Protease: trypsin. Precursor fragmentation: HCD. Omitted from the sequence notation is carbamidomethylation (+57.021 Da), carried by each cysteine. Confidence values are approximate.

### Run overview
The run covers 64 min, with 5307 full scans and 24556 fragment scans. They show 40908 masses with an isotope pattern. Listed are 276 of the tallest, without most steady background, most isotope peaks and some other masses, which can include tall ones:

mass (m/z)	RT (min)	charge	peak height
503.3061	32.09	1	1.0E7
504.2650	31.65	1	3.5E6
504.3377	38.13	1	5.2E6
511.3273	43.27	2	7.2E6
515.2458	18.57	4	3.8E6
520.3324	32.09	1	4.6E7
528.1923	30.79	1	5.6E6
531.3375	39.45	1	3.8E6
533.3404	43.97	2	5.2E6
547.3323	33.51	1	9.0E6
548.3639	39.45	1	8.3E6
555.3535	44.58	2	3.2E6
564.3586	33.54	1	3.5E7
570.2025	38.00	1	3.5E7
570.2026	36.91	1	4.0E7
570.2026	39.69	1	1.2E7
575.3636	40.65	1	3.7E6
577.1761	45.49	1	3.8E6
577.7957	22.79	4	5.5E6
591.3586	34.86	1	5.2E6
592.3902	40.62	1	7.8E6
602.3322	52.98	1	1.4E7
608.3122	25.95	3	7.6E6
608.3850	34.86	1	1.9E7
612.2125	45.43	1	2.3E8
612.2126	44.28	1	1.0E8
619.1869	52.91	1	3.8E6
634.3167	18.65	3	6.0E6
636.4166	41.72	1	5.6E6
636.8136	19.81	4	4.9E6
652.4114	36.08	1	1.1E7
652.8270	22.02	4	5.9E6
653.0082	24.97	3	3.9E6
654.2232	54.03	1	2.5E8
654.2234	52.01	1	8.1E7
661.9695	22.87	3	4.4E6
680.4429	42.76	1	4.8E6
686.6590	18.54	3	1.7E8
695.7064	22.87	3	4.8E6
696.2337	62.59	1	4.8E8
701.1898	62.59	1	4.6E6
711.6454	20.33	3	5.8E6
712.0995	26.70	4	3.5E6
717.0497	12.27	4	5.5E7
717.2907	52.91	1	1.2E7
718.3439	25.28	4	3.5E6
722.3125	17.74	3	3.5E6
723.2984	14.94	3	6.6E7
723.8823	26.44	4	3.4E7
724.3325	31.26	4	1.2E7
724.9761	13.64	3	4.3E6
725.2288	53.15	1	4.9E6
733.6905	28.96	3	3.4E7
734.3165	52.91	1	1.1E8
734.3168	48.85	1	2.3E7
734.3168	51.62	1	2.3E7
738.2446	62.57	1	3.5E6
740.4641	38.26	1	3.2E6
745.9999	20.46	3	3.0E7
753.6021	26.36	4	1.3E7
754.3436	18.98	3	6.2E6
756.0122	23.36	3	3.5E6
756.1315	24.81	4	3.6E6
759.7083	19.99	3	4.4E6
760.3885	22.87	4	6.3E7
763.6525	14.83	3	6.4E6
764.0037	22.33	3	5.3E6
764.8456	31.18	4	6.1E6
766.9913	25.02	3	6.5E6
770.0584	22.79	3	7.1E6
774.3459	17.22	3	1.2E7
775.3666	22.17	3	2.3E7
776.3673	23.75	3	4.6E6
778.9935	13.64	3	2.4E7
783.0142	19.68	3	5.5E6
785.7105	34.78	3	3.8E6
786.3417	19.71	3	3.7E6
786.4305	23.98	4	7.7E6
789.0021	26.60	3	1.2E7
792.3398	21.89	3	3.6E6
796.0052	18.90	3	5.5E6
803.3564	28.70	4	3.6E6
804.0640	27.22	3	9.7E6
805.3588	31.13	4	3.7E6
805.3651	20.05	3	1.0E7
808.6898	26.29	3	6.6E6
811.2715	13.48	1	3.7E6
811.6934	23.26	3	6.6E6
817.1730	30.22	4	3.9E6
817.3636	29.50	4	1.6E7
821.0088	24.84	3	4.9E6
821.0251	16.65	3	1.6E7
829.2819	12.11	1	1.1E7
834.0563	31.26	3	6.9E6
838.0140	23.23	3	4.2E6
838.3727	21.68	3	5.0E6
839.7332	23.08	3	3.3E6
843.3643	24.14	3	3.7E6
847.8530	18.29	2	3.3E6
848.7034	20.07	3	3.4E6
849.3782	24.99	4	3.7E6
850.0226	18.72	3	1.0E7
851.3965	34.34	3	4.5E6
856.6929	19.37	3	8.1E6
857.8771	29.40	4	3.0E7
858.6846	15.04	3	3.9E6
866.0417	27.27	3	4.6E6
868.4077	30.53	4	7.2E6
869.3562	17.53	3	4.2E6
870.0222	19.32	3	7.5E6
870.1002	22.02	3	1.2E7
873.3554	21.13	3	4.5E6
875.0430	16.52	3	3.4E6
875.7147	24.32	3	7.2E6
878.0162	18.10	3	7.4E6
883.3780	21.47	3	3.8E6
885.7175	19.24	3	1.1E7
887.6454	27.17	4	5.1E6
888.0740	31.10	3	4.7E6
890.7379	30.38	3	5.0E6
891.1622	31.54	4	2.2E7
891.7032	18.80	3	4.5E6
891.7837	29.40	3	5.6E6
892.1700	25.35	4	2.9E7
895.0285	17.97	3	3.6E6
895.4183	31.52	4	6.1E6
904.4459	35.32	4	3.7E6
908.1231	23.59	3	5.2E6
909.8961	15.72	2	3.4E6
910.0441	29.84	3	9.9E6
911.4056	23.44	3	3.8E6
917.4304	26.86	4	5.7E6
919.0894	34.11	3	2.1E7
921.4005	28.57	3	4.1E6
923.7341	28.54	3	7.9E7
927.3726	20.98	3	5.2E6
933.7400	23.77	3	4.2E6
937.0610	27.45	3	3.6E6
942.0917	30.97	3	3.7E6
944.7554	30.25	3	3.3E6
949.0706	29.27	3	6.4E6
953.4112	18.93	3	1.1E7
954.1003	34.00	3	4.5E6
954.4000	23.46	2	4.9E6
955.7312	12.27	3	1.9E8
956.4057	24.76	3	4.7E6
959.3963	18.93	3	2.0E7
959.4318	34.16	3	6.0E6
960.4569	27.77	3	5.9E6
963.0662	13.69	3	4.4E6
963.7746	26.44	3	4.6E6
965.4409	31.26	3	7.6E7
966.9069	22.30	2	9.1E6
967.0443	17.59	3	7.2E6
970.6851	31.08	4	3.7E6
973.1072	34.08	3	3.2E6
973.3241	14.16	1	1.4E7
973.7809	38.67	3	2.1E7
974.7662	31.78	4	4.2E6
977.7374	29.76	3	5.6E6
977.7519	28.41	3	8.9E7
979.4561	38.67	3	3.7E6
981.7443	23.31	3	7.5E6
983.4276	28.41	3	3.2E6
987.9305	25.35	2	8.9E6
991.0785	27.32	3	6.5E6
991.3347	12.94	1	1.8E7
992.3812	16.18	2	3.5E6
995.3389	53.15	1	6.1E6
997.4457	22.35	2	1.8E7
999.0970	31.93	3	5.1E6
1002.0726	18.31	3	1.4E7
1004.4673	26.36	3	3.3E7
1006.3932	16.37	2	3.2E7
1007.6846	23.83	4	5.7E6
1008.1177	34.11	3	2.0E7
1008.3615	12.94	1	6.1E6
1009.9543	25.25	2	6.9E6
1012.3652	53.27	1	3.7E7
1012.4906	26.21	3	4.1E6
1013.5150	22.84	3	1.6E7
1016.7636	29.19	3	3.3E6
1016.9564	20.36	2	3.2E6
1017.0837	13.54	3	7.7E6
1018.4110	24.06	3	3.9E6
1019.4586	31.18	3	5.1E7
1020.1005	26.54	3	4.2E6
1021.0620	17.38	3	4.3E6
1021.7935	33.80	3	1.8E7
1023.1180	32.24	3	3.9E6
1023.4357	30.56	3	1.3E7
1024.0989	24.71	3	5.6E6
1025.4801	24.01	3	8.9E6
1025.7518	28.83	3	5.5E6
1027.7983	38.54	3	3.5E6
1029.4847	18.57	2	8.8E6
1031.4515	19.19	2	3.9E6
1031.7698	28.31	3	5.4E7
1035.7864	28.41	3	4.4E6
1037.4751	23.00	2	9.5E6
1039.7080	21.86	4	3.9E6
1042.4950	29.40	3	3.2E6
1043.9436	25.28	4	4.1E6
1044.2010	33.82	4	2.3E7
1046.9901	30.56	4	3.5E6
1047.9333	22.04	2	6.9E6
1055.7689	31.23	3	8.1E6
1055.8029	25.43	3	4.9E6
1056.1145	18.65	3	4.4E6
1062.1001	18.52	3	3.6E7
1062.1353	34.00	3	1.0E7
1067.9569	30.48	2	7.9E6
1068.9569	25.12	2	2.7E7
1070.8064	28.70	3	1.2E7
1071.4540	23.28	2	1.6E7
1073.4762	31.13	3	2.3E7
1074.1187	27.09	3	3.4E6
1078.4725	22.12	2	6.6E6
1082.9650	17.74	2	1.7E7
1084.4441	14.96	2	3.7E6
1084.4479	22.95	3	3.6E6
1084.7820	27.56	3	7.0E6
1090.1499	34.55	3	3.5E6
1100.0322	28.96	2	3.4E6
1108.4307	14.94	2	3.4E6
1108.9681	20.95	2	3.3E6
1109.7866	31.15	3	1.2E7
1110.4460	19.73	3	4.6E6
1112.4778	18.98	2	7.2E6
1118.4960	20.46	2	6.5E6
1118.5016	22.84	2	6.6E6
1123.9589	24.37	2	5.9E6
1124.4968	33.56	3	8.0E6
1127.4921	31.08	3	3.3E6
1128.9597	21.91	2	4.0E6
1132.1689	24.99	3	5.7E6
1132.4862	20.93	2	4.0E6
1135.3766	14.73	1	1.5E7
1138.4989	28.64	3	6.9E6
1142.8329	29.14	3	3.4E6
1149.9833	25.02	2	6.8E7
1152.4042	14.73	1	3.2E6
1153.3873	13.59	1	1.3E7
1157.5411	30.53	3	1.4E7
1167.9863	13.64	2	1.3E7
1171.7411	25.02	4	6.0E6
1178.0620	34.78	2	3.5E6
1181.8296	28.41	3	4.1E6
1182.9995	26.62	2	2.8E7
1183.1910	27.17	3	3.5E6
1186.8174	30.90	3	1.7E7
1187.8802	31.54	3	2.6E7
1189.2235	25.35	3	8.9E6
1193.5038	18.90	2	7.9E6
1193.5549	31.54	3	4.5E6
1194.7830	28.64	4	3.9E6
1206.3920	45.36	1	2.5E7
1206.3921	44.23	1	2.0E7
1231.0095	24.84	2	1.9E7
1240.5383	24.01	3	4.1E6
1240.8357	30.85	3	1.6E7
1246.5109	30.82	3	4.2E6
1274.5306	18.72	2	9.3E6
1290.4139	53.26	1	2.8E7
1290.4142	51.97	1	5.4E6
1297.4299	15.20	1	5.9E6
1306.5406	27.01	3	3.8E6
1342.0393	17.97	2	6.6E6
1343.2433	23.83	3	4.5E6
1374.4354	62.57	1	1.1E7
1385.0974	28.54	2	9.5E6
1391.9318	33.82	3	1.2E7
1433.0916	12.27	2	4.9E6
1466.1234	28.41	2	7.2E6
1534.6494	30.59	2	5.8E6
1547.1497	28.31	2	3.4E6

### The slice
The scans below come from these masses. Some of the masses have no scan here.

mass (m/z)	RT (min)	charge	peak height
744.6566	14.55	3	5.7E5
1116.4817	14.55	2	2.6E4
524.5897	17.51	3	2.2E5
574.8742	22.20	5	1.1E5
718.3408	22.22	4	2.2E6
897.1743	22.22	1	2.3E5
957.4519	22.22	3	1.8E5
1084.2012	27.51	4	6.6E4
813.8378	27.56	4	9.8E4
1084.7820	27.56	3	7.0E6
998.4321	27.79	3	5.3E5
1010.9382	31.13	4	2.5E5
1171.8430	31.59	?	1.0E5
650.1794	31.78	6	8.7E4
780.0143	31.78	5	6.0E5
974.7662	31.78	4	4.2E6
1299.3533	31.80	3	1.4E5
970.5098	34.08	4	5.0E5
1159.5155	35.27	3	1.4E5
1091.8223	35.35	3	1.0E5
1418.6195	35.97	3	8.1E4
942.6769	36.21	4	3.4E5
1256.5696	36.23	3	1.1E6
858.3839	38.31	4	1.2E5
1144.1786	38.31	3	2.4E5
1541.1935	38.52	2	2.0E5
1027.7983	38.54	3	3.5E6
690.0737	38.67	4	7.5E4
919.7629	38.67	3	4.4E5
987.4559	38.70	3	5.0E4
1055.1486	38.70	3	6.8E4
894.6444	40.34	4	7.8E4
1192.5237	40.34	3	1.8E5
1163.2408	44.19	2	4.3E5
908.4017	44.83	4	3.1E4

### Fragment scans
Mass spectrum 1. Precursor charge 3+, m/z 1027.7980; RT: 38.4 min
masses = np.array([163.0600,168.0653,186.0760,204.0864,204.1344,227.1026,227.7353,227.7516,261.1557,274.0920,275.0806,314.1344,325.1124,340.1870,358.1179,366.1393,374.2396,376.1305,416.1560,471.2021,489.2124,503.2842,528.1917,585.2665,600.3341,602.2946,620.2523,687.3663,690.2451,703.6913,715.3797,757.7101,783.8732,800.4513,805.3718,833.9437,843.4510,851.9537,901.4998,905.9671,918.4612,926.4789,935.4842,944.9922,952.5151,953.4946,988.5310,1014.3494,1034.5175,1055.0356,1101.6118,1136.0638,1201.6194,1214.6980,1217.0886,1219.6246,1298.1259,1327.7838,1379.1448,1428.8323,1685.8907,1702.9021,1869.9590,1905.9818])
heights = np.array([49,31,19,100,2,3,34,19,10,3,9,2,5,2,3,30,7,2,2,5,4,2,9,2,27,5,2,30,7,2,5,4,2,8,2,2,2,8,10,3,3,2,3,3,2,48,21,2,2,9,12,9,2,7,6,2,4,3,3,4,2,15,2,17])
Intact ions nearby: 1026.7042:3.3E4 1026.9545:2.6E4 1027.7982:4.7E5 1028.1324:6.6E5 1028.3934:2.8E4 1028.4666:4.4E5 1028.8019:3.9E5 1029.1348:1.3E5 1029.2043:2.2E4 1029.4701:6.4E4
Hits:
1. N[Glycan:HexNAc2Hex6]CTLLLSTLSPELGGK, probability 90%
Peak labels: 168.07 (HexNAc-2H2O oxonium), 186.08 (HexNAc-H2O oxonium), 204.09 (HexNAc oxonium), 204.13 (y2), 227.10 (internal PE), 261.16 (y3), 275.08 (b2), 314.13 (internal SPE), 340.19 (internal PEL), 358.12 (b3-18), 366.14 (HexHexNAc oxonium), 374.24 (y4), 376.13 (b3), 471.20 (b4-18), 489.21 (b4), 503.28 (y5), 528.19 (Hex2HexNAc oxonium), 585.27 (b5-17), 600.33 (y6), 602.29 (b5), 687.37 (y7), 703.69 (Y2^3), 715.38 (b6), 757.71 (Y3^3), 800.45 (y8), 851.95 (Y0^2), 901.50 (y9), 953.49 (Y1^2), 988.53 (y10), 1055.04 (Y2^2), 1101.61 (y11), 1136.06 (Y3^2), 1214.70 (y12), 1217.09 (Y4^2), 1298.13 (Y5^2), 1327.78 (y13), 1428.83 (y14), 1702.90 (Y0), 1905.98 (Y1)

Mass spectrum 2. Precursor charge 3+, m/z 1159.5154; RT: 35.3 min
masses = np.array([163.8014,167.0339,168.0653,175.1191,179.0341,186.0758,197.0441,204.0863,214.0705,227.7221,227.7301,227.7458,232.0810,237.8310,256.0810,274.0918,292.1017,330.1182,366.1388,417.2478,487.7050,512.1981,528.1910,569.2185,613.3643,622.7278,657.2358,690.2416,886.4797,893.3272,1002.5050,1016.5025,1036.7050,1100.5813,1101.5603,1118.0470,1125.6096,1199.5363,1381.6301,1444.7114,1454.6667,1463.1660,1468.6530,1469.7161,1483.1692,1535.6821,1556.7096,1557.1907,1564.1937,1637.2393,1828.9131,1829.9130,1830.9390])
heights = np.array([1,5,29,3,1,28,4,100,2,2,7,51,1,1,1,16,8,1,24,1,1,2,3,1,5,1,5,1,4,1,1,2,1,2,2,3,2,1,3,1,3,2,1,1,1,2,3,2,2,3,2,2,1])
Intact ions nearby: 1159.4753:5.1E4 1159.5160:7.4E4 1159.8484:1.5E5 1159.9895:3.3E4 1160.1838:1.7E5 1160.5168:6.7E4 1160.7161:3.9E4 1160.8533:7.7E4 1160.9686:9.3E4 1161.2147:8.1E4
Hits:
1. SGGNATLQVDSWPVIER, glycosylated (about 1648 Da of glycan, composition uncertain), probability 90%
Peak labels: 168.07 (HexNAc-2H2O oxonium), 175.12 (y1), 186.08 (HexNAc-H2O oxonium), 204.09 (HexNAc oxonium), 366.14 (HexHexNAc oxonium), 417.25 (y3), 512.20 (HexHexNAcFuc oxonium), 528.19 (Hex2HexNAc oxonium), 613.36 (y5), 886.48 (y7), 1016.50 (Y1^2), 1100.58 (y9), 1118.05 (Y2^2), 1199.54 (b12-17), 1828.91 (Y0), 1829.91 (Y0 M+1)

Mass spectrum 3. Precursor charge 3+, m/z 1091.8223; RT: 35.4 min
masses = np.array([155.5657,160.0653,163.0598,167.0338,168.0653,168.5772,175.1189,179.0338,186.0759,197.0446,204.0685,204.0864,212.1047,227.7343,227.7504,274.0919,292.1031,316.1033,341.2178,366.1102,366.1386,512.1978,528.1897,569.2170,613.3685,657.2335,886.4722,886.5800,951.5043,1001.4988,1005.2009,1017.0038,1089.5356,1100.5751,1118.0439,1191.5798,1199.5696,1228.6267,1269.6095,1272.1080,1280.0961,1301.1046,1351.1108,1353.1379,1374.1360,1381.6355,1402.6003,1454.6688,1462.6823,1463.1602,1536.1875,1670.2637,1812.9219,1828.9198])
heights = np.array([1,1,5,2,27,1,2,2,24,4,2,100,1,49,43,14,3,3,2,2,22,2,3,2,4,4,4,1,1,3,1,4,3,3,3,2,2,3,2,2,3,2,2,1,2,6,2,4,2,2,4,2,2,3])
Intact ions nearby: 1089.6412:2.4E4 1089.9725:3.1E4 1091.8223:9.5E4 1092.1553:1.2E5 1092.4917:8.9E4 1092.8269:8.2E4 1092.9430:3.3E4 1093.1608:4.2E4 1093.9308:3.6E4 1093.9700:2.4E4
Hits:
1. SGGNATLQVDSWPVIER plus an N-glycan near 1445 Da; its composition is open, probability 90%
Peak labels: 168.07 (HexNAc-2H2O oxonium), 175.12 (y1), 186.08 (HexNAc-H2O oxonium), 204.09 (HexNAc oxonium), 341.22 (internal LQV), 366.14 (HexHexNAc oxonium), 512.20 (HexHexNAcFuc oxonium), 528.19 (Hex2HexNAc oxonium), 613.37 (y5), 886.47 (y7), 1001.50 (y8), 1089.54 (Y1+Fuc^2), 1100.58 (y9), 1118.04 (Y2^2), 1228.63 (y10), 1280.10 (Y4^2), 1828.92 (Y0)

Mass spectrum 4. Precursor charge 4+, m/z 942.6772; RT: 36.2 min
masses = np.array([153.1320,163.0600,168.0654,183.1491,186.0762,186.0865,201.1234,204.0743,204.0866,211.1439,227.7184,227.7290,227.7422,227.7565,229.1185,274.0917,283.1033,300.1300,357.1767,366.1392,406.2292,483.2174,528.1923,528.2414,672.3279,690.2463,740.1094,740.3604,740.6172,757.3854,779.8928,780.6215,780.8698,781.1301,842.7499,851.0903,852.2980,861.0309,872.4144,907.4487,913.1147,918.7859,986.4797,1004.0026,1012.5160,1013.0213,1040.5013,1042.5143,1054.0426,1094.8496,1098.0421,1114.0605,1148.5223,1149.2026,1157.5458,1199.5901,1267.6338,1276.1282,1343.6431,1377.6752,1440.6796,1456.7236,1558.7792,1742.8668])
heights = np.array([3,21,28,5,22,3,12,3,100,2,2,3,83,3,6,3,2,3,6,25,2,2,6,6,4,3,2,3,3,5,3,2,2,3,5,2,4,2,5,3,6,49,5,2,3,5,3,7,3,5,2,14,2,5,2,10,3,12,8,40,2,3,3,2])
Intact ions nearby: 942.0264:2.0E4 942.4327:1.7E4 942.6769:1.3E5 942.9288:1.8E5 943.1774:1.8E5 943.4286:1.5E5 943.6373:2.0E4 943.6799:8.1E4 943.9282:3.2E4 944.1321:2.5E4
Hits:
1. DLQGNPIAN[Glycan:HexNAc2Hex5]ATISVDGIDHDVTSAK, probability 90%
Peak labels: 168.07 (HexNAc-2H2O oxonium), 183.15 (internal PI-28), 186.08 (HexNAc-H2O oxonium), 186.09 (internal QG), 201.12 (a2), 204.09 (HexNAc oxonium), 211.14 (internal PI), 229.12 (b2), 300.13 (internal QGN), 357.18 (b3), 366.14 (HexHexNAc oxonium), 406.23 (y4), 528.19 (Hex2HexNAc oxonium), 528.24 (b5), 672.33 (y13^2), 740.11 (Y2^4), 740.36 (y7-17), 757.39 (y7), 780.62 (Y3^4), 780.87 (Y3^4 M+1), 851.09 (Y0^3), 872.41 (y8), 907.45 (y18^2), 918.79 (Y1^3), 986.48 (Y2^3), 1004.00 (y20-17^2), 1012.52 (y20^2), 1013.02 (y20^2 M+1), 1040.50 (Y3^3), 1042.51 (y10), 1098.04 (y22^2), 1148.52 (Y5^3), 1157.55 (y11), 1276.13 (Y0^2), 1343.64 (y13), 1456.72 (y14), 1742.87 (y17)

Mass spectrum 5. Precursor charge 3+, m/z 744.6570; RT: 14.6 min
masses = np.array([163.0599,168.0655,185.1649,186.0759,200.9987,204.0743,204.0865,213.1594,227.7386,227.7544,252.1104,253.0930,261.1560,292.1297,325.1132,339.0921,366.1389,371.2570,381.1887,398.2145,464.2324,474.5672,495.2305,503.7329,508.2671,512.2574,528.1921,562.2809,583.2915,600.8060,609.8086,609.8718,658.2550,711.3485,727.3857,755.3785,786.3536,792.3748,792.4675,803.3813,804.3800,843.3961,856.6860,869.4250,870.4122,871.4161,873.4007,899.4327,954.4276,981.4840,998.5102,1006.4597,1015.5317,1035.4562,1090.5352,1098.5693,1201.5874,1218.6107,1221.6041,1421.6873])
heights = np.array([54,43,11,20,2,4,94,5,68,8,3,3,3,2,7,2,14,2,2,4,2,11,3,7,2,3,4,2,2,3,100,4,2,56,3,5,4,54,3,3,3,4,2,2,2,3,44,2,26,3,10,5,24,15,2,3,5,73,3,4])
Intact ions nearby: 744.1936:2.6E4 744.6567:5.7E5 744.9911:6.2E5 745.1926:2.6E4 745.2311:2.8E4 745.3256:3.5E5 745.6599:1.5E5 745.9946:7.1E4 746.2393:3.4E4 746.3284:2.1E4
Hits:
1. VIYQNHN[Glycan:HexNAc2Hex5]K, probability 90%
Peak labels: 168.07 (HexNAc-2H2O oxonium), 185.16 (a2), 186.08 (HexNAc-H2O oxonium), 204.09 (HexNAc oxonium), 213.16 (b2), 252.11 (internal NH), 261.16 (y2), 292.13 (internal YQ), 366.14 (HexHexNAc oxonium), 381.19 (y3-17), 398.21 (y3), 474.57 (Y2^3), 495.23 (y4-17), 508.27 (Y0^2), 512.26 (y4), 528.19 (Hex2HexNAc oxonium), 609.81 (Y1^2), 711.35 (Y2^2), 727.39 (a6), 755.38 (b6), 786.35 (y6-17), 792.37 (Y3^2), 803.38 (y6), 869.43 (b7), 873.40 (Y4^2), 899.43 (y7-17), 954.43 (Y5^2), 1015.53 (Y0), 1218.61 (Y1), 1421.69 (Y2)

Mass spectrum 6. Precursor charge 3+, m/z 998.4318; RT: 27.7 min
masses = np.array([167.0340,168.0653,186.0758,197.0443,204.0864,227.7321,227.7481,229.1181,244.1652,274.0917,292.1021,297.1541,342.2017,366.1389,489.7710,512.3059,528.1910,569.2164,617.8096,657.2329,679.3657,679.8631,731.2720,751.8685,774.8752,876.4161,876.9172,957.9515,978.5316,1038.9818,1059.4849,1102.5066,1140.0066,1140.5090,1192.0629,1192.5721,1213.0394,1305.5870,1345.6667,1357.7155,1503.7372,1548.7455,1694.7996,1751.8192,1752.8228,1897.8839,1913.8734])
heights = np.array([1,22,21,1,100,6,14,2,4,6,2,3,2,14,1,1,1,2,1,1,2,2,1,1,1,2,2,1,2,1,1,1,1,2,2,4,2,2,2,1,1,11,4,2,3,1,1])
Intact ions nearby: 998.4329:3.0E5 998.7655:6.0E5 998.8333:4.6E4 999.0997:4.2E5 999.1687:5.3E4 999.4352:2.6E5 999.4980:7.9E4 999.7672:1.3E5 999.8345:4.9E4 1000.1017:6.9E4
Hits:
1. VELVAMNETDPK, glycosylated (about 1648 Da of glycan, composition uncertain), probability 90%
Peak labels: 168.07 (HexNAc-2H2O oxonium), 186.08 (HexNAc-H2O oxonium), 204.09 (HexNAc oxonium), 229.12 (b2), 244.17 (y2), 342.20 (b3), 366.14 (HexHexNAc oxonium), 512.31 (b5), 528.19 (Hex2HexNAc oxonium), 774.88 (Y1^2), 876.42 (Y2^2), 876.92 (Y2^2 M+1), 1102.51 (b10), 1345.67 (Y0), 1548.75 (Y1), 1694.80 (Y1+Fuc), 1751.82 (Y2), 1752.82 (Y2 M+1), 1897.88 (Y2+Fuc), 1913.87 (Y3)

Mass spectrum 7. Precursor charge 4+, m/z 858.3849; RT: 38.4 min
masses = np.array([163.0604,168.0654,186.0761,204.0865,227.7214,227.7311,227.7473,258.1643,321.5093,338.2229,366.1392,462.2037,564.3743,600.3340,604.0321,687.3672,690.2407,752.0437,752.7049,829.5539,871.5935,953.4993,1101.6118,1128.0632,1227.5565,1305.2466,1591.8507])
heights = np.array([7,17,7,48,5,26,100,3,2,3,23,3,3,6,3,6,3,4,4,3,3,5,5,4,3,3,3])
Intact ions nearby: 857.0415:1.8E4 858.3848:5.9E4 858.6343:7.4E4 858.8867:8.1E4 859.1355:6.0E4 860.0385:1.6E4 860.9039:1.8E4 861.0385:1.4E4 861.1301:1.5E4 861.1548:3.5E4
Hits:
1. NCTLLLSTLSPELGGK plus an N-glycan near 1728 Da; its composition is open, probability 90%
Peak labels: 168.07 (HexNAc-2H2O oxonium), 186.08 (HexNAc-H2O oxonium), 204.09 (HexNAc oxonium), 366.14 (HexHexNAc oxonium), 600.33 (y6), 687.37 (y7), 953.50 (Y1^2), 1101.61 (y11), 1128.06 (Y2+Fuc^2)

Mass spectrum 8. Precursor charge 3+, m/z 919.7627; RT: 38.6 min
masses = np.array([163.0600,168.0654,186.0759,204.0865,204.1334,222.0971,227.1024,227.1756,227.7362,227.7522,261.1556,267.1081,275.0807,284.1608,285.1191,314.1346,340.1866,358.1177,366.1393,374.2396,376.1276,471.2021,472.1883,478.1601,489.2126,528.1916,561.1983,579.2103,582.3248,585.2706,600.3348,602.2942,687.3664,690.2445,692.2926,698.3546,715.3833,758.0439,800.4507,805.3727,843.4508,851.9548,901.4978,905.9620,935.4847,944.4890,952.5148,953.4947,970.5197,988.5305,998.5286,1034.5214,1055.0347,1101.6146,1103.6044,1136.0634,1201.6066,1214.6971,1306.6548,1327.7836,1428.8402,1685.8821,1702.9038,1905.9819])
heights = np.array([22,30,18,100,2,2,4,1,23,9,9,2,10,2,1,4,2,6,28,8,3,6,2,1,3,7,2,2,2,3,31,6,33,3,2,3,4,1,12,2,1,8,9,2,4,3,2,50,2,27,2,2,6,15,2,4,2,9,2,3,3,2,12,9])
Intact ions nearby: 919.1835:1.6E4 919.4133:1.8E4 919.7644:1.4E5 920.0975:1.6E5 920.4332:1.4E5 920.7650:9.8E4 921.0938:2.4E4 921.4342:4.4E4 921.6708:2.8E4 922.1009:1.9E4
Hits:
1. N[Glycan:HexNAc2Hex4]CTLLLSTLSPELGGK, probability 90%
Peak labels: 168.07 (HexNAc-2H2O oxonium), 186.08 (HexNAc-H2O oxonium), 204.09 (HexNAc oxonium), 204.13 (y2), 227.10 (internal PE), 227.18 (internal LL), 261.16 (y3), 275.08 (b2), 314.13 (internal SPE), 340.19 (internal PEL), 358.12 (b3-18), 366.14 (HexHexNAc oxonium), 374.24 (y4), 376.13 (b3), 471.20 (b4-18), 472.19 (b4-17), 489.21 (b4), 528.19 (Hex2HexNAc oxonium), 582.32 (y6-18), 585.27 (b5-17), 600.33 (y6), 602.29 (b5), 687.37 (y7), 698.35 (b6-17), 715.38 (b6), 800.45 (y8), 851.95 (Y0^2), 901.50 (y9), 953.49 (Y1^2), 970.52 (y10-18), 988.53 (y10), 998.53 (b9-18), 1055.03 (Y2^2), 1101.61 (y11), 1136.06 (Y3^2), 1214.70 (y12), 1327.78 (y13), 1428.84 (y14), 1702.90 (Y0), 1905.98 (Y1)

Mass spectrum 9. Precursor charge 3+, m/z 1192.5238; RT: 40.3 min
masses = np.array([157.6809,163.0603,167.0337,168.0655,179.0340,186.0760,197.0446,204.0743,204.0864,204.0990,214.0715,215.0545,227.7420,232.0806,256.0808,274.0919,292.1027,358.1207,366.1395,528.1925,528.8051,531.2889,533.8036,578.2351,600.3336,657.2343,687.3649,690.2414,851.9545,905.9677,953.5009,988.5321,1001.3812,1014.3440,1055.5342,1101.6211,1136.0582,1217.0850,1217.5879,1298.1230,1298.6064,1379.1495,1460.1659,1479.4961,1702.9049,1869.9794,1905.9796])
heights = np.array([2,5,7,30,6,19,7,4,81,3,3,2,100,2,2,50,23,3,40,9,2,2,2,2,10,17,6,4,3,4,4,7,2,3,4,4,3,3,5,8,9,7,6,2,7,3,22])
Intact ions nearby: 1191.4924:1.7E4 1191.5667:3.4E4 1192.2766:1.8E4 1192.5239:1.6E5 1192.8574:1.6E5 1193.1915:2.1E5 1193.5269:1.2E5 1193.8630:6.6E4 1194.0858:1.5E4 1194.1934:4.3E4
Hits:
1. N[Glycan:HexNAc3Hex6NeuAc1]CTLLLSTLSPELGGK, probability 90%
Peak labels: 168.07 (HexNAc-2H2O oxonium), 186.08 (HexNAc-H2O oxonium), 204.09 (HexNAc oxonium), 274.09 (NeuAc-H2O oxonium), 292.10 (NeuAc oxonium), 358.12 (b3-18), 366.14 (HexHexNAc oxonium), 528.19 (Hex2HexNAc oxonium), 600.33 (y6), 657.23 (HexHexNAcNeuAc oxonium), 687.36 (y7), 851.95 (Y0^2), 953.50 (Y1^2), 988.53 (y10), 1101.62 (y11), 1136.06 (Y3^2), 1217.09 (Y4^2), 1217.59 (Y4^2 M+1), 1298.12 (Y5^2), 1702.90 (Y0), 1905.98 (Y1)

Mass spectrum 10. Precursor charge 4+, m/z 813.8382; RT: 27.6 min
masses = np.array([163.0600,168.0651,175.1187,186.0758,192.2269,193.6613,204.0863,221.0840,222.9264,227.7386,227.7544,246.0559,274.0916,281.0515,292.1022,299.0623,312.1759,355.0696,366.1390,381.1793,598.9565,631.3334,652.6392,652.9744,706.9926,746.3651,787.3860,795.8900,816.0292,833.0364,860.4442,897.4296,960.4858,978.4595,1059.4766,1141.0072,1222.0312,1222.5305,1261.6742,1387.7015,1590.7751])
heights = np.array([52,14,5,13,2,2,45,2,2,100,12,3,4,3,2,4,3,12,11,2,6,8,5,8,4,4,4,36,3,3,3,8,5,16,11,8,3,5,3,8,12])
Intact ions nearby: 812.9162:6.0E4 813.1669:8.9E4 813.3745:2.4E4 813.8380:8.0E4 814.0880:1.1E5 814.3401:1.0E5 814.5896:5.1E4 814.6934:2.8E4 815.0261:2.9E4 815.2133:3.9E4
Hits:
1. EANLTLDGYVHR carrying about 1865 Da of N-glycan of unsettled composition, probability 90%
Peak labels: 168.07 (HexNAc-2H2O oxonium), 175.12 (y1), 186.08 (HexNAc-H2O oxonium), 204.09 (HexNAc oxonium), 312.18 (y2), 366.14 (HexHexNAc oxonium), 631.33 (y5), 652.64 (Y3^3), 652.97 (Y3^3 M+1), 746.37 (y6), 795.89 (Y1^2), 897.43 (Y2^2), 960.49 (y8), 978.46 (Y3^2), 1059.48 (Y4^2), 1387.70 (Y0), 1590.78 (Y1)

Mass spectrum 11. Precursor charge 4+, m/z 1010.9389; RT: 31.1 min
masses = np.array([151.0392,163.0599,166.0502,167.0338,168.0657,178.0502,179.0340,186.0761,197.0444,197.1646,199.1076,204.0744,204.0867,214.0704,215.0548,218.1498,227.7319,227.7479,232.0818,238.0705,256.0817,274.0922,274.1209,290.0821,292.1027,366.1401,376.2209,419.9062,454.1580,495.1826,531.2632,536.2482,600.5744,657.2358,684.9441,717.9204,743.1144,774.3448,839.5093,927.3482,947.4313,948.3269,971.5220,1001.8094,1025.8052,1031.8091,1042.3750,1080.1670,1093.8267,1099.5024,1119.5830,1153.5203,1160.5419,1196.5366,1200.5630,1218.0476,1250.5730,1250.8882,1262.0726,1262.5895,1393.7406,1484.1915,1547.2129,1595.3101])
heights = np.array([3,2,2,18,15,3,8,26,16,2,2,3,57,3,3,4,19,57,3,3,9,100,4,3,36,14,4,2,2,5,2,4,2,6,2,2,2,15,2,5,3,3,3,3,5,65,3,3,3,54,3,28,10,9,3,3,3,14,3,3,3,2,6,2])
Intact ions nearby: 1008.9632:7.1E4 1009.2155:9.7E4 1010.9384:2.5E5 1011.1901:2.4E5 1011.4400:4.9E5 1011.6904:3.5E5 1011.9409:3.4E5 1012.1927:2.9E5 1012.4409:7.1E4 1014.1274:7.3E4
Hits: unidentified

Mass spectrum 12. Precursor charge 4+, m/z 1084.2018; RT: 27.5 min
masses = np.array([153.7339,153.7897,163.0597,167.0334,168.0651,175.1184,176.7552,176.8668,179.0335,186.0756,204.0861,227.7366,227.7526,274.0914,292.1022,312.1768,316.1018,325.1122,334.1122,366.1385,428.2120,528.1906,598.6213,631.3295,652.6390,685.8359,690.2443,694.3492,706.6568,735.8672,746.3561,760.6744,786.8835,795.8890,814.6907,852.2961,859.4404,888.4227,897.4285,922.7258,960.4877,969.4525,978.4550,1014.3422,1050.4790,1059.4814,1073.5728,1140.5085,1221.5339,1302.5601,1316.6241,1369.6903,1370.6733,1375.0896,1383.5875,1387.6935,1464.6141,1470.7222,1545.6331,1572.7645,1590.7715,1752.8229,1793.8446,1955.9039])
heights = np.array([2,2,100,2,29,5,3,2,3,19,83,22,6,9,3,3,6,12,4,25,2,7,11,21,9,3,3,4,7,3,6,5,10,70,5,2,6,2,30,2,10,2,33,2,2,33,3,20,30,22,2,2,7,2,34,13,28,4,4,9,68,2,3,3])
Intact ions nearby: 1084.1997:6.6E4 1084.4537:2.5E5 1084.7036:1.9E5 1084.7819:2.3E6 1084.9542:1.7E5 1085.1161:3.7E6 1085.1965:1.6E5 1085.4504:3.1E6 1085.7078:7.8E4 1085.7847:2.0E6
Hits:
1. EANLTLDGYVHR with an N-glycan of about 2944 Da, composition not settled, taking the precursor as the M+2 isotope peak, probability 90%
Peak labels: 168.07 (HexNAc-2H2O oxonium), 175.12 (y1), 186.08 (HexNAc-H2O oxonium), 204.09 (HexNAc oxonium), 274.09 (NeuAc-H2O oxonium), 292.10 (NeuAc oxonium), 312.18 (y2), 366.14 (HexHexNAc oxonium), 428.21 (b4), 528.19 (Hex2HexNAc oxonium), 598.62 (Y2^3), 631.33 (y5), 652.64 (Y3^3), 694.35 (Y0^2), 706.66 (Y4^3), 746.36 (y6), 760.67 (Y5^3), 795.89 (Y1^2), 859.44 (y7), 897.43 (Y2^2), 960.49 (y8), 978.46 (Y3^2), 1073.57 (y9), 1140.51 (Y5^2), 1387.69 (Y0), 1590.77 (Y1), 1793.84 (Y2), 1955.90 (Y3)

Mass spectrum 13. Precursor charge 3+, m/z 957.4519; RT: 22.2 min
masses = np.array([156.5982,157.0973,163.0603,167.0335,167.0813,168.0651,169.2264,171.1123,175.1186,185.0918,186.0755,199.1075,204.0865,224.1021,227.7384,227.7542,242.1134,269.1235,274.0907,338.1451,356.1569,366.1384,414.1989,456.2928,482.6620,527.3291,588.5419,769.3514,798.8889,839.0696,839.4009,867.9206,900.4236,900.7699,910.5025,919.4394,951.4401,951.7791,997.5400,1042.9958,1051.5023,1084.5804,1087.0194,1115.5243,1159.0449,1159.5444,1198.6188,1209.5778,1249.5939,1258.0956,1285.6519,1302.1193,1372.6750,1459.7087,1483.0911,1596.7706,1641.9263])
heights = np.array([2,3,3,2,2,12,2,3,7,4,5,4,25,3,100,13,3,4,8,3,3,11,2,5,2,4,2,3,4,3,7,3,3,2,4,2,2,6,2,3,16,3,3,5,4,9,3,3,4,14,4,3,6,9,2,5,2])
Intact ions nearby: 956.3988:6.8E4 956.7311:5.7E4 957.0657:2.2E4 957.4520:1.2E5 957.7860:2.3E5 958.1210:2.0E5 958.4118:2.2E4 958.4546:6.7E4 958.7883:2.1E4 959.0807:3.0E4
Hits:
1. GGGPSPTSGAPSPSHHSSSGGSSGPTQAPALR, probability 99%
Peak labels: 175.12 (y1), 224.10 (internal GPS-18), 242.11 (internal GPS), 269.12 (b4), 338.15 (b5-18), 356.16 (b5), 414.20 (internal PTSGA), 456.29 (y4), 527.33 (y5), 769.35 (b10), 798.89 (y17^2), 900.42 (y29^3), 910.50 (y9), 919.44 (y30^3), 951.44 (prec-18^3), 951.78 (prec-17^3), 997.54 (y10), 1043.00 (y22-17^2), 1051.50 (y22^2), 1084.58 (y11), 1087.02 (y23^2), 1115.52 (y24^2), 1159.04 (y25^2), 1159.54 (y25^2 M+1), 1198.62 (y13), 1209.58 (y26^2), 1249.59 (y27-17^2), 1258.10 (y27^2), 1285.65 (y14), 1372.68 (y15), 1459.71 (y16), 1596.77 (y17)

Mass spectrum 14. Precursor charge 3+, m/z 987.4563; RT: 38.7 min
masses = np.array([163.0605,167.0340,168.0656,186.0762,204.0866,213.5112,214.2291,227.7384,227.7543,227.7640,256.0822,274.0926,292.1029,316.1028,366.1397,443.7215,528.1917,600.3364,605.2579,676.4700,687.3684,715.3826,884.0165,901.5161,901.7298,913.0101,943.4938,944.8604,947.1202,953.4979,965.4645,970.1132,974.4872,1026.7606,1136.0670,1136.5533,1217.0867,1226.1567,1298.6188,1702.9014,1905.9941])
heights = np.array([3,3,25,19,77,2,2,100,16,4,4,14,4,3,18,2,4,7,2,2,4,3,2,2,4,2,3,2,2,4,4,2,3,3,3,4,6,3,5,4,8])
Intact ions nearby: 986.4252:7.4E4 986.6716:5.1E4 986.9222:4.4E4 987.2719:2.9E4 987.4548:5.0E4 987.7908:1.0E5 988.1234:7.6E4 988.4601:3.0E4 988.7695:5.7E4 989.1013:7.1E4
Hits:
1. NCTLLLSTLSPELGGK carrying about 1257 Da of N-glycan of unsettled composition, probability 90%
Peak labels: 168.07 (HexNAc-2H2O oxonium), 186.08 (HexNAc-H2O oxonium), 204.09 (HexNAc oxonium), 366.14 (HexHexNAc oxonium), 528.19 (Hex2HexNAc oxonium), 600.34 (y6), 687.37 (y7), 715.38 (b6), 901.52 (y9), 953.50 (Y1^2), 1136.07 (Y3^2), 1217.09 (Y4^2), 1702.90 (Y0), 1905.99 (Y1)

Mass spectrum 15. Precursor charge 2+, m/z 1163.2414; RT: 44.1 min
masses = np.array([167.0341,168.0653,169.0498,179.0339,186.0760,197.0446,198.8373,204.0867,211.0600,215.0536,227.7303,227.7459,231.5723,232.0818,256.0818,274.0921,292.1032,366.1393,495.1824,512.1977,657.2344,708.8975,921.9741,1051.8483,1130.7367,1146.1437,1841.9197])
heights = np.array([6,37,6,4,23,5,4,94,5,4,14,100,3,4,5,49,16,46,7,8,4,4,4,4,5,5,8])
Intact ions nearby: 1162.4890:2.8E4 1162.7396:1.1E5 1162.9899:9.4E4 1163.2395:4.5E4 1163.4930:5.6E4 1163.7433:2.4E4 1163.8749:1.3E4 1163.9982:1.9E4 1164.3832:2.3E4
Hits: unknown

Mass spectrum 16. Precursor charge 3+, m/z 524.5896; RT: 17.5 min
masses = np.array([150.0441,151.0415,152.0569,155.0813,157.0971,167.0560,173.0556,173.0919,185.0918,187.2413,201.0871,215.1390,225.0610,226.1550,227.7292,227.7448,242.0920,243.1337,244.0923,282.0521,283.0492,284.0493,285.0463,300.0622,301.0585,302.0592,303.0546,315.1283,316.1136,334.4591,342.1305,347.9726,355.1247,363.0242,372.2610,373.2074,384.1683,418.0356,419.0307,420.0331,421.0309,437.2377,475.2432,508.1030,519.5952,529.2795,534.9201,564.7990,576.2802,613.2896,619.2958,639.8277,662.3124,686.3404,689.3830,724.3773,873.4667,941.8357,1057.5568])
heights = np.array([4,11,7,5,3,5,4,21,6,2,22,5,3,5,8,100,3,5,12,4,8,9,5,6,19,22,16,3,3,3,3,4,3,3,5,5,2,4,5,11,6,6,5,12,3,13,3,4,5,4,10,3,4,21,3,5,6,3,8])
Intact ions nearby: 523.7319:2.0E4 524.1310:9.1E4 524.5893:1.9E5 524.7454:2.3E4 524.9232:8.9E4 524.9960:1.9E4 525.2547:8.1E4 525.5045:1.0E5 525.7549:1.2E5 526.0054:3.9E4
Hits:
1. AEDGAAPSPSSETPKK, probability 90%
Peak labels: 173.09 (a2), 201.09 (b2), 244.09 (internal DGA), 315.13 (internal DGAA), 316.11 (b3), 355.12 (b4-18), 372.26 (y3), 437.24 (y8^2), 529.28 (y10^2), 564.80 (y11^2), 686.34 (y14^2), 689.38 (y6), 873.47 (y8), 1057.56 (y10)

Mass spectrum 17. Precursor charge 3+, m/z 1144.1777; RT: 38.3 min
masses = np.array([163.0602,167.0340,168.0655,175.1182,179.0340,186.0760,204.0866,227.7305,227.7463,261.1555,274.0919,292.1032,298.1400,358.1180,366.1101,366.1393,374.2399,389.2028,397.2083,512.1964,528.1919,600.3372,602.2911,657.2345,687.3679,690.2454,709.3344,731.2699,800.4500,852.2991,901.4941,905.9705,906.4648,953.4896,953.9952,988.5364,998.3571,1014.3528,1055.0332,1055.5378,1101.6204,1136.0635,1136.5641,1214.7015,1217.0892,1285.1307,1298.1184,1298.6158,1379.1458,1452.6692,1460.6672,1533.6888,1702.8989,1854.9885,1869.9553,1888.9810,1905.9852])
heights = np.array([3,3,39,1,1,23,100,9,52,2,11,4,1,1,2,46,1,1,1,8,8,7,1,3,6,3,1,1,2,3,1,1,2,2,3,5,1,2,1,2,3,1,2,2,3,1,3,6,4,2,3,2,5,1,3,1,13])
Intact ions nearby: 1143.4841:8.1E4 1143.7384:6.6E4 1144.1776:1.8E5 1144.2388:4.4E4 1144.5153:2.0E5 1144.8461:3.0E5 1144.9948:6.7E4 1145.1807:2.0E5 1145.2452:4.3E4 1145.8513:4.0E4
Hits:
1. NCTLLLSTLSPELGGK carrying about 1728 Da of N-glycan of unsettled composition, probability 90%
Peak labels: 168.07 (HexNAc-2H2O oxonium), 186.08 (HexNAc-H2O oxonium), 204.09 (HexNAc oxonium), 261.16 (y3), 358.12 (b3-18), 366.14 (HexHexNAc oxonium), 374.24 (y4), 389.20 (internal STLS), 397.21 (internal PELG), 512.20 (HexHexNAcFuc oxonium), 528.19 (Hex2HexNAc oxonium), 600.34 (y6), 602.29 (b5), 687.37 (y7), 800.45 (y8), 901.49 (y9), 953.49 (Y1^2), 954.00 (Y1^2 M+1), 988.54 (y10), 1055.03 (Y2^2), 1055.54 (Y2^2 M+1), 1101.62 (y11), 1136.06 (Y3^2), 1136.56 (Y3^2 M+1), 1214.70 (y12), 1217.09 (Y4^2), 1298.12 (Y5^2), 1298.62 (Y5^2 M+1), 1702.90 (Y0), 1905.99 (Y1)

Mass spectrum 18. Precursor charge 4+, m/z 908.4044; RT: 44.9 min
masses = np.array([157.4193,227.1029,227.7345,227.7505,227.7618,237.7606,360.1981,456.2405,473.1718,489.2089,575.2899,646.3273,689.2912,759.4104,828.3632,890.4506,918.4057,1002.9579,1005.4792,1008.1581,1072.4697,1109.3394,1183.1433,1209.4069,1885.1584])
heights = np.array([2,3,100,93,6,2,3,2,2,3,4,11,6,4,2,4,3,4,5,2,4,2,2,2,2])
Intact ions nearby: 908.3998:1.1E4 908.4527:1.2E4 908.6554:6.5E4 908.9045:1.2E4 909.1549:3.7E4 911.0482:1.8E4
Hits:
1. CSLQAEPGQTPESQGGPAPEMDNLMDMLANTQGR, probability 90%
Peak labels: 360.20 (y3), 489.21 (b4), 575.29 (y5), 646.33 (y6), 689.29 (b6), 759.41 (y7), 890.45 (y8), 918.41 (y16^2), 1005.48 (y9), 1072.47 (b10)

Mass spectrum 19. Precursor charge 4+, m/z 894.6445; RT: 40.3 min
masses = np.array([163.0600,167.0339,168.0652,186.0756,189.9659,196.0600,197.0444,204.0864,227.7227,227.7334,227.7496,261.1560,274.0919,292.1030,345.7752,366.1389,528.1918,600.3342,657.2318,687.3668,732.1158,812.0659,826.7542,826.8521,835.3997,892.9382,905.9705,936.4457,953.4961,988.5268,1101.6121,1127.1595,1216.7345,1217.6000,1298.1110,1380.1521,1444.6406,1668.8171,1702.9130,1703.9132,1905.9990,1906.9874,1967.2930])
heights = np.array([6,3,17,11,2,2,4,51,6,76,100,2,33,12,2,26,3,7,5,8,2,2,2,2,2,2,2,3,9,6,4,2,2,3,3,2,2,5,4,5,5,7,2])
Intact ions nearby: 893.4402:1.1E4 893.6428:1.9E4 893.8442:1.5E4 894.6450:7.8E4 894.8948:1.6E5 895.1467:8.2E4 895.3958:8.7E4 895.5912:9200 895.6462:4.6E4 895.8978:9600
Hits:
1. N[Glycan:HexNAc3Hex6NeuAc1]CTLLLSTLSPELGGK, probability 90%
Peak labels: 168.07 (HexNAc-2H2O oxonium), 186.08 (HexNAc-H2O oxonium), 204.09 (HexNAc oxonium), 261.16 (y3), 274.09 (NeuAc-H2O oxonium), 292.10 (NeuAc oxonium), 366.14 (HexHexNAc oxonium), 528.19 (Hex2HexNAc oxonium), 600.33 (y6), 657.23 (HexHexNAcNeuAc oxonium), 687.37 (y7), 953.50 (Y1^2), 988.53 (y10), 1101.61 (y11), 1298.11 (Y5^2), 1702.91 (Y0), 1703.91 (Y0 M+1)

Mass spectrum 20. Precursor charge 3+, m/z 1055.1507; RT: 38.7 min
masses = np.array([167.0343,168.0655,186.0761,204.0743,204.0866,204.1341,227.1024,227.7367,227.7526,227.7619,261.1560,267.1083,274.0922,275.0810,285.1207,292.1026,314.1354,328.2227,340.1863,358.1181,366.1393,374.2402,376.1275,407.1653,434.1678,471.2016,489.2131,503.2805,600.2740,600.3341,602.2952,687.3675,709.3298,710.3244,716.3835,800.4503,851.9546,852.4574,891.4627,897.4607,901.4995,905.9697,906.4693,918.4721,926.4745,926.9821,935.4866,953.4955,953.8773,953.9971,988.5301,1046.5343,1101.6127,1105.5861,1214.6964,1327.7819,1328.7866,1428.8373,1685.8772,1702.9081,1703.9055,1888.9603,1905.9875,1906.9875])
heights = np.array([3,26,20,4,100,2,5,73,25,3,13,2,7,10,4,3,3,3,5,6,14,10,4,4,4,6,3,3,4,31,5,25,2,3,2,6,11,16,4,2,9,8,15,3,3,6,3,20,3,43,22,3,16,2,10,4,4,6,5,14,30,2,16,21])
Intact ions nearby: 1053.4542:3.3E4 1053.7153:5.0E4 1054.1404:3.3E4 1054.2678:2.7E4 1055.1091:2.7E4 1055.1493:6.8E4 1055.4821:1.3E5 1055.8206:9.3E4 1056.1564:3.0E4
Hits:
1. NCTLLLSTLSPELGGK, glycosylated (about 1461 Da of glycan, composition uncertain), probability 90%
Peak labels: 168.07 (HexNAc-2H2O oxonium), 186.08 (HexNAc-H2O oxonium), 204.09 (HexNAc oxonium), 204.13 (y2), 227.10 (internal PE), 261.16 (y3), 275.08 (b2), 314.14 (internal SPE), 328.22 (internal TLL), 340.19 (internal PEL), 358.12 (b3-18), 366.14 (HexHexNAc oxonium), 374.24 (y4), 376.13 (b3), 471.20 (b4-18), 489.21 (b4), 503.28 (y5), 600.33 (y6), 602.30 (b5), 687.37 (y7), 800.45 (y8), 851.95 (Y0^2), 852.46 (Y0^2 M+1), 901.50 (y9), 953.50 (Y1^2), 954.00 (Y1^2 M+1), 988.53 (y10), 1101.61 (y11), 1214.70 (y12), 1327.78 (y13), 1328.79 (y13 M+1), 1428.84 (y14), 1702.91 (Y0), 1905.99 (Y1), 1906.99 (Y1 M+1)

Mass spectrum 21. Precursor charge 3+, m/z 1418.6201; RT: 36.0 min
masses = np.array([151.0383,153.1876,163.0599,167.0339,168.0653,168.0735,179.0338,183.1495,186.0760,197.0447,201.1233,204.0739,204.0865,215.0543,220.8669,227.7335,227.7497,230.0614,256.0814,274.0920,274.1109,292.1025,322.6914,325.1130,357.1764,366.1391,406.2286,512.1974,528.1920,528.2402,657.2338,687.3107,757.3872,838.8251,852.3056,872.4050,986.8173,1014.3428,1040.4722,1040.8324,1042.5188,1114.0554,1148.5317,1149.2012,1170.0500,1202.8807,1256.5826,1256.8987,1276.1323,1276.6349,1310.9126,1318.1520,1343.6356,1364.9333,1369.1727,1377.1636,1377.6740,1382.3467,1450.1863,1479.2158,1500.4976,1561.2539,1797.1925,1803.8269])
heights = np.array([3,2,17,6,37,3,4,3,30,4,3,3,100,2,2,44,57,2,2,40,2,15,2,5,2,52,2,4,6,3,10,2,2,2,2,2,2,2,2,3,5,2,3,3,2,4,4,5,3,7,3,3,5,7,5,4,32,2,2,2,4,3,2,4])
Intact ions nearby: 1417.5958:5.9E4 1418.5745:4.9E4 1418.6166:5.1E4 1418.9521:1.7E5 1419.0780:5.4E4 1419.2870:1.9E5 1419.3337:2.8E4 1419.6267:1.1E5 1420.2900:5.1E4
Hits:
1. DLQGNPIANATISVDGIDHDVTSAK plus an N-glycan near 1703 Da; its composition is open, probability 90%
Peak labels: 168.07 (HexNAc-2H2O oxonium), 186.08 (HexNAc-H2O oxonium), 201.12 (a2), 204.09 (HexNAc oxonium), 357.18 (b3), 366.14 (HexHexNAc oxonium), 406.23 (y4), 528.19 (Hex2HexNAc oxonium), 528.24 (b5), 757.39 (y7), 872.41 (y8), 1042.52 (y10), 1148.53 (Y5^3), 1276.13 (Y0^2), 1276.63 (Y0^2 M+1), 1343.64 (y13), 1377.67 (b14-17), 1479.22 (Y2^2)

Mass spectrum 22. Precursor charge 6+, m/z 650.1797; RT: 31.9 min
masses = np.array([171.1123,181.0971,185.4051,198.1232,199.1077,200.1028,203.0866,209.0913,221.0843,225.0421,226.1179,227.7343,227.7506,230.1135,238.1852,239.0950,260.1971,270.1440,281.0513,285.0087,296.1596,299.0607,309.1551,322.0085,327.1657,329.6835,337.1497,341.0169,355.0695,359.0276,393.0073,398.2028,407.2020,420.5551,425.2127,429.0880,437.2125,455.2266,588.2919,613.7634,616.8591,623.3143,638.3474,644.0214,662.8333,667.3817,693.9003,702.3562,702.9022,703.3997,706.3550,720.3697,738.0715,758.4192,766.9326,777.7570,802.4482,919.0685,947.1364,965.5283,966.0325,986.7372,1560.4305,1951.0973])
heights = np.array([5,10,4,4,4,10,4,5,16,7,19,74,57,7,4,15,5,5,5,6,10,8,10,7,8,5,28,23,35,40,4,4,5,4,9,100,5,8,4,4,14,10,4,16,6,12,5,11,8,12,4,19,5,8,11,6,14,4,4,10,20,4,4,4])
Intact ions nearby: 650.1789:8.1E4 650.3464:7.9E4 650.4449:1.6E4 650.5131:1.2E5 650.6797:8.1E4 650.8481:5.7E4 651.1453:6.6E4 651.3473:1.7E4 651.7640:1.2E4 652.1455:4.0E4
Hits:
1. QPQAPPTPQQTPAPQTQGLPTQAQATPQHQQQLLLK, probability 90%
Peak labels: 198.12 (a2), 209.09 (b2-17), 226.12 (b2), 260.20 (y2), 270.14 (internal TPA), 296.16 (internal PPT), 309.16 (internal TPQ-18), 327.17 (internal TPQ), 337.15 (b3-17), 398.20 (internal QTPA), 407.20 (b4-18), 425.21 (b4), 455.23 (internal TPQQ), 616.86 (y10^2), 623.31 (internal PQQTPA), 644.02 (y17^3), 667.38 (y11^2), 693.90 (y12-18^2), 702.36 (b7-18), 702.90 (y12^2), 703.40 (y12^2 M+1), 720.37 (b7), 758.42 (y13-17^2), 766.93 (y13^2), 802.45 (y14^2), 965.53 (y17^2), 966.03 (y17^2 M+1)

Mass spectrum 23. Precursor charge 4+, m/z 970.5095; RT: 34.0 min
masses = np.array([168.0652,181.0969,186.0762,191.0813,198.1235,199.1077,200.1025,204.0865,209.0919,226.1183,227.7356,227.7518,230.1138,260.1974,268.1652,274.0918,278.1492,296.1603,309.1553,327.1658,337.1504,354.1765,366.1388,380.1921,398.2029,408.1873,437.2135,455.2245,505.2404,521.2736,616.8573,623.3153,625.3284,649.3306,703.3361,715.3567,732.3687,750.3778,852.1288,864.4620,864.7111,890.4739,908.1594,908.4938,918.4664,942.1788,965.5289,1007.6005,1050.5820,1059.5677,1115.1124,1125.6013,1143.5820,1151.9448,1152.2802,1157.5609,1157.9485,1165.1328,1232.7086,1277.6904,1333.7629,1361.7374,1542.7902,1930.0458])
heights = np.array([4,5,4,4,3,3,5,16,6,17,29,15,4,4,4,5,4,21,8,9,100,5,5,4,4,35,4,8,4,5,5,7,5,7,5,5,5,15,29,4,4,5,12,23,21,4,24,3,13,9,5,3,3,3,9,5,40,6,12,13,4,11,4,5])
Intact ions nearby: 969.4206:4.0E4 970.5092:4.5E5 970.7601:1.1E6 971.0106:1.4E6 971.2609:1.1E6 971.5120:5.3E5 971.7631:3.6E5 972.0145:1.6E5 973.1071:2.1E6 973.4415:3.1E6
Compared with scan 22, this peptide measures about 17.03 Da lighter. Shared peaks include that scan's y2, y10^2 and y17^2. Shifted by that mass: scan 22's b2 to 209.09, b4 to 408.19, b7 to 703.34.
Hits:
1. [Gln->pyro-Glu]-QPQAPPTPQQTPAPQTQGLPTQAQATPQHQQQLLLK, probability 90%
Peak labels: 181.10 (a2), 191.08 (b2-18), 198.12 (internal PQ-28), 199.11 (internal PT), 200.10 (internal QA), 209.09 (b2), 226.12 (internal PQ), 230.11 (internal QT), 260.20 (y2), 268.17 (internal GLP), 278.15 (internal PPT-18), 296.16 (internal PPT), 309.16 (a3), 327.17 (internal TPQ), 337.15 (b3), 354.18 (internal PQQ), 380.19 (a4), 398.20 (internal QTPA), 408.19 (b4), 455.22 (internal TPQQ), 505.24 (b5), 521.27 (internal PPTPQ), 616.86 (y10^2), 623.32 (internal PQQTPA), 625.33 (internal PQTQGL), 649.33 (internal PPTPQQ), 703.34 (b7), 852.13 (y23^3), 908.16 (y25^3), 908.49 (y16-17^2), 965.53 (y17^2), 1007.60 (y8), 1050.58 (y19^2), 1059.57 (y29^3), 1125.60 (y31^3), 1157.56 (b11), 1157.95 (y32^3), 1165.13 (y21^2), 1232.71 (y10), 1277.69 (y23^2), 1333.76 (y11), 1361.74 (y25^2), 1930.05 (y17)

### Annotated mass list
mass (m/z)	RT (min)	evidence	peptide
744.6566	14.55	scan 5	VIYQNHN[Glycan:HexNAc2Hex5]K
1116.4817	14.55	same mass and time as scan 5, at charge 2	VIYQNHN[Glycan:HexNAc2Hex5]K
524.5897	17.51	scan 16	AEDGAAPSPSSETPKK
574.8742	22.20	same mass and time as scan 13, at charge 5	GGGPSPTSGAPSPSHHSSSGGSSGPTQAPALR
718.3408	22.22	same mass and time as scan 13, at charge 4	GGGPSPTSGAPSPSHHSSSGGSSGPTQAPALR
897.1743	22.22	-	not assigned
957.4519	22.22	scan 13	GGGPSPTSGAPSPSHHSSSGGSSGPTQAPALR
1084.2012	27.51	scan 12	EANLTLDGYVHR carrying about 2944 Da of N-glycan of unsettled composition, taking the precursor as the M+2 isotope peak
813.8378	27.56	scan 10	EANLTLDGYVHR with an N-glycan of about 1865 Da, composition not settled
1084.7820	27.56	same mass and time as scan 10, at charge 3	EANLTLDGYVHR, glycosylated (about 1865 Da of glycan, composition uncertain)
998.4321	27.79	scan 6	VELVAMNETDPK, glycosylated (about 1648 Da of glycan, composition uncertain)
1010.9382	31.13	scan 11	not assigned
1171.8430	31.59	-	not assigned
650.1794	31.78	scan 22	QPQAPPTPQQTPAPQTQGLPTQAQATPQHQQQLLLK
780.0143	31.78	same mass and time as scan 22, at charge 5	QPQAPPTPQQTPAPQTQGLPTQAQATPQHQQQLLLK
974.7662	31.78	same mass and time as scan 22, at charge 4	QPQAPPTPQQTPAPQTQGLPTQAQATPQHQQQLLLK
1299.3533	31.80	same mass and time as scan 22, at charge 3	QPQAPPTPQQTPAPQTQGLPTQAQATPQHQQQLLLK
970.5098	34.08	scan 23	[Gln->pyro-Glu]-QPQAPPTPQQTPAPQTQGLPTQAQATPQHQQQLLLK
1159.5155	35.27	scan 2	SGGNATLQVDSWPVIER plus an N-glycan near 1648 Da; its composition is open
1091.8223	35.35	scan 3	SGGNATLQVDSWPVIER plus an N-glycan near 1445 Da; its composition is open
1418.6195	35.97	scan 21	DLQGNPIANATISVDGIDHDVTSAK, glycosylated (about 1703 Da of glycan, composition uncertain)
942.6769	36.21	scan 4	DLQGNPIAN[Glycan:HexNAc2Hex5]ATISVDGIDHDVTSAK
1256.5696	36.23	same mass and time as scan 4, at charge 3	DLQGNPIAN[Glycan:HexNAc2Hex5]ATISVDGIDHDVTSAK
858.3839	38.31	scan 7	NCTLLLSTLSPELGGK plus an N-glycan near 1728 Da; its composition is open
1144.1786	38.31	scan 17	NCTLLLSTLSPELGGK with an N-glycan of about 1728 Da, composition not settled
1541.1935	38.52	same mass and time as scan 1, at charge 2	N[Glycan:HexNAc2Hex6]CTLLLSTLSPELGGK
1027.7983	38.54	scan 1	N[Glycan:HexNAc2Hex6]CTLLLSTLSPELGGK
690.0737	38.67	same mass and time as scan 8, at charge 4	N[Glycan:HexNAc2Hex4]CTLLLSTLSPELGGK
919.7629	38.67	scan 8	N[Glycan:HexNAc2Hex4]CTLLLSTLSPELGGK
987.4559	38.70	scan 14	NCTLLLSTLSPELGGK carrying about 1257 Da of N-glycan of unsettled composition
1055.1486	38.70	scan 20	NCTLLLSTLSPELGGK plus an N-glycan near 1461 Da; its composition is open
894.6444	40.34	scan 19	N[Glycan:HexNAc3Hex6NeuAc1]CTLLLSTLSPELGGK
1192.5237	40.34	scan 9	N[Glycan:HexNAc3Hex6NeuAc1]CTLLLSTLSPELGGK
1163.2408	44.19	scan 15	not assigned
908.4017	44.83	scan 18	CSLQAEPGQTPESQGGPAPEMDNLMDMLANTQGR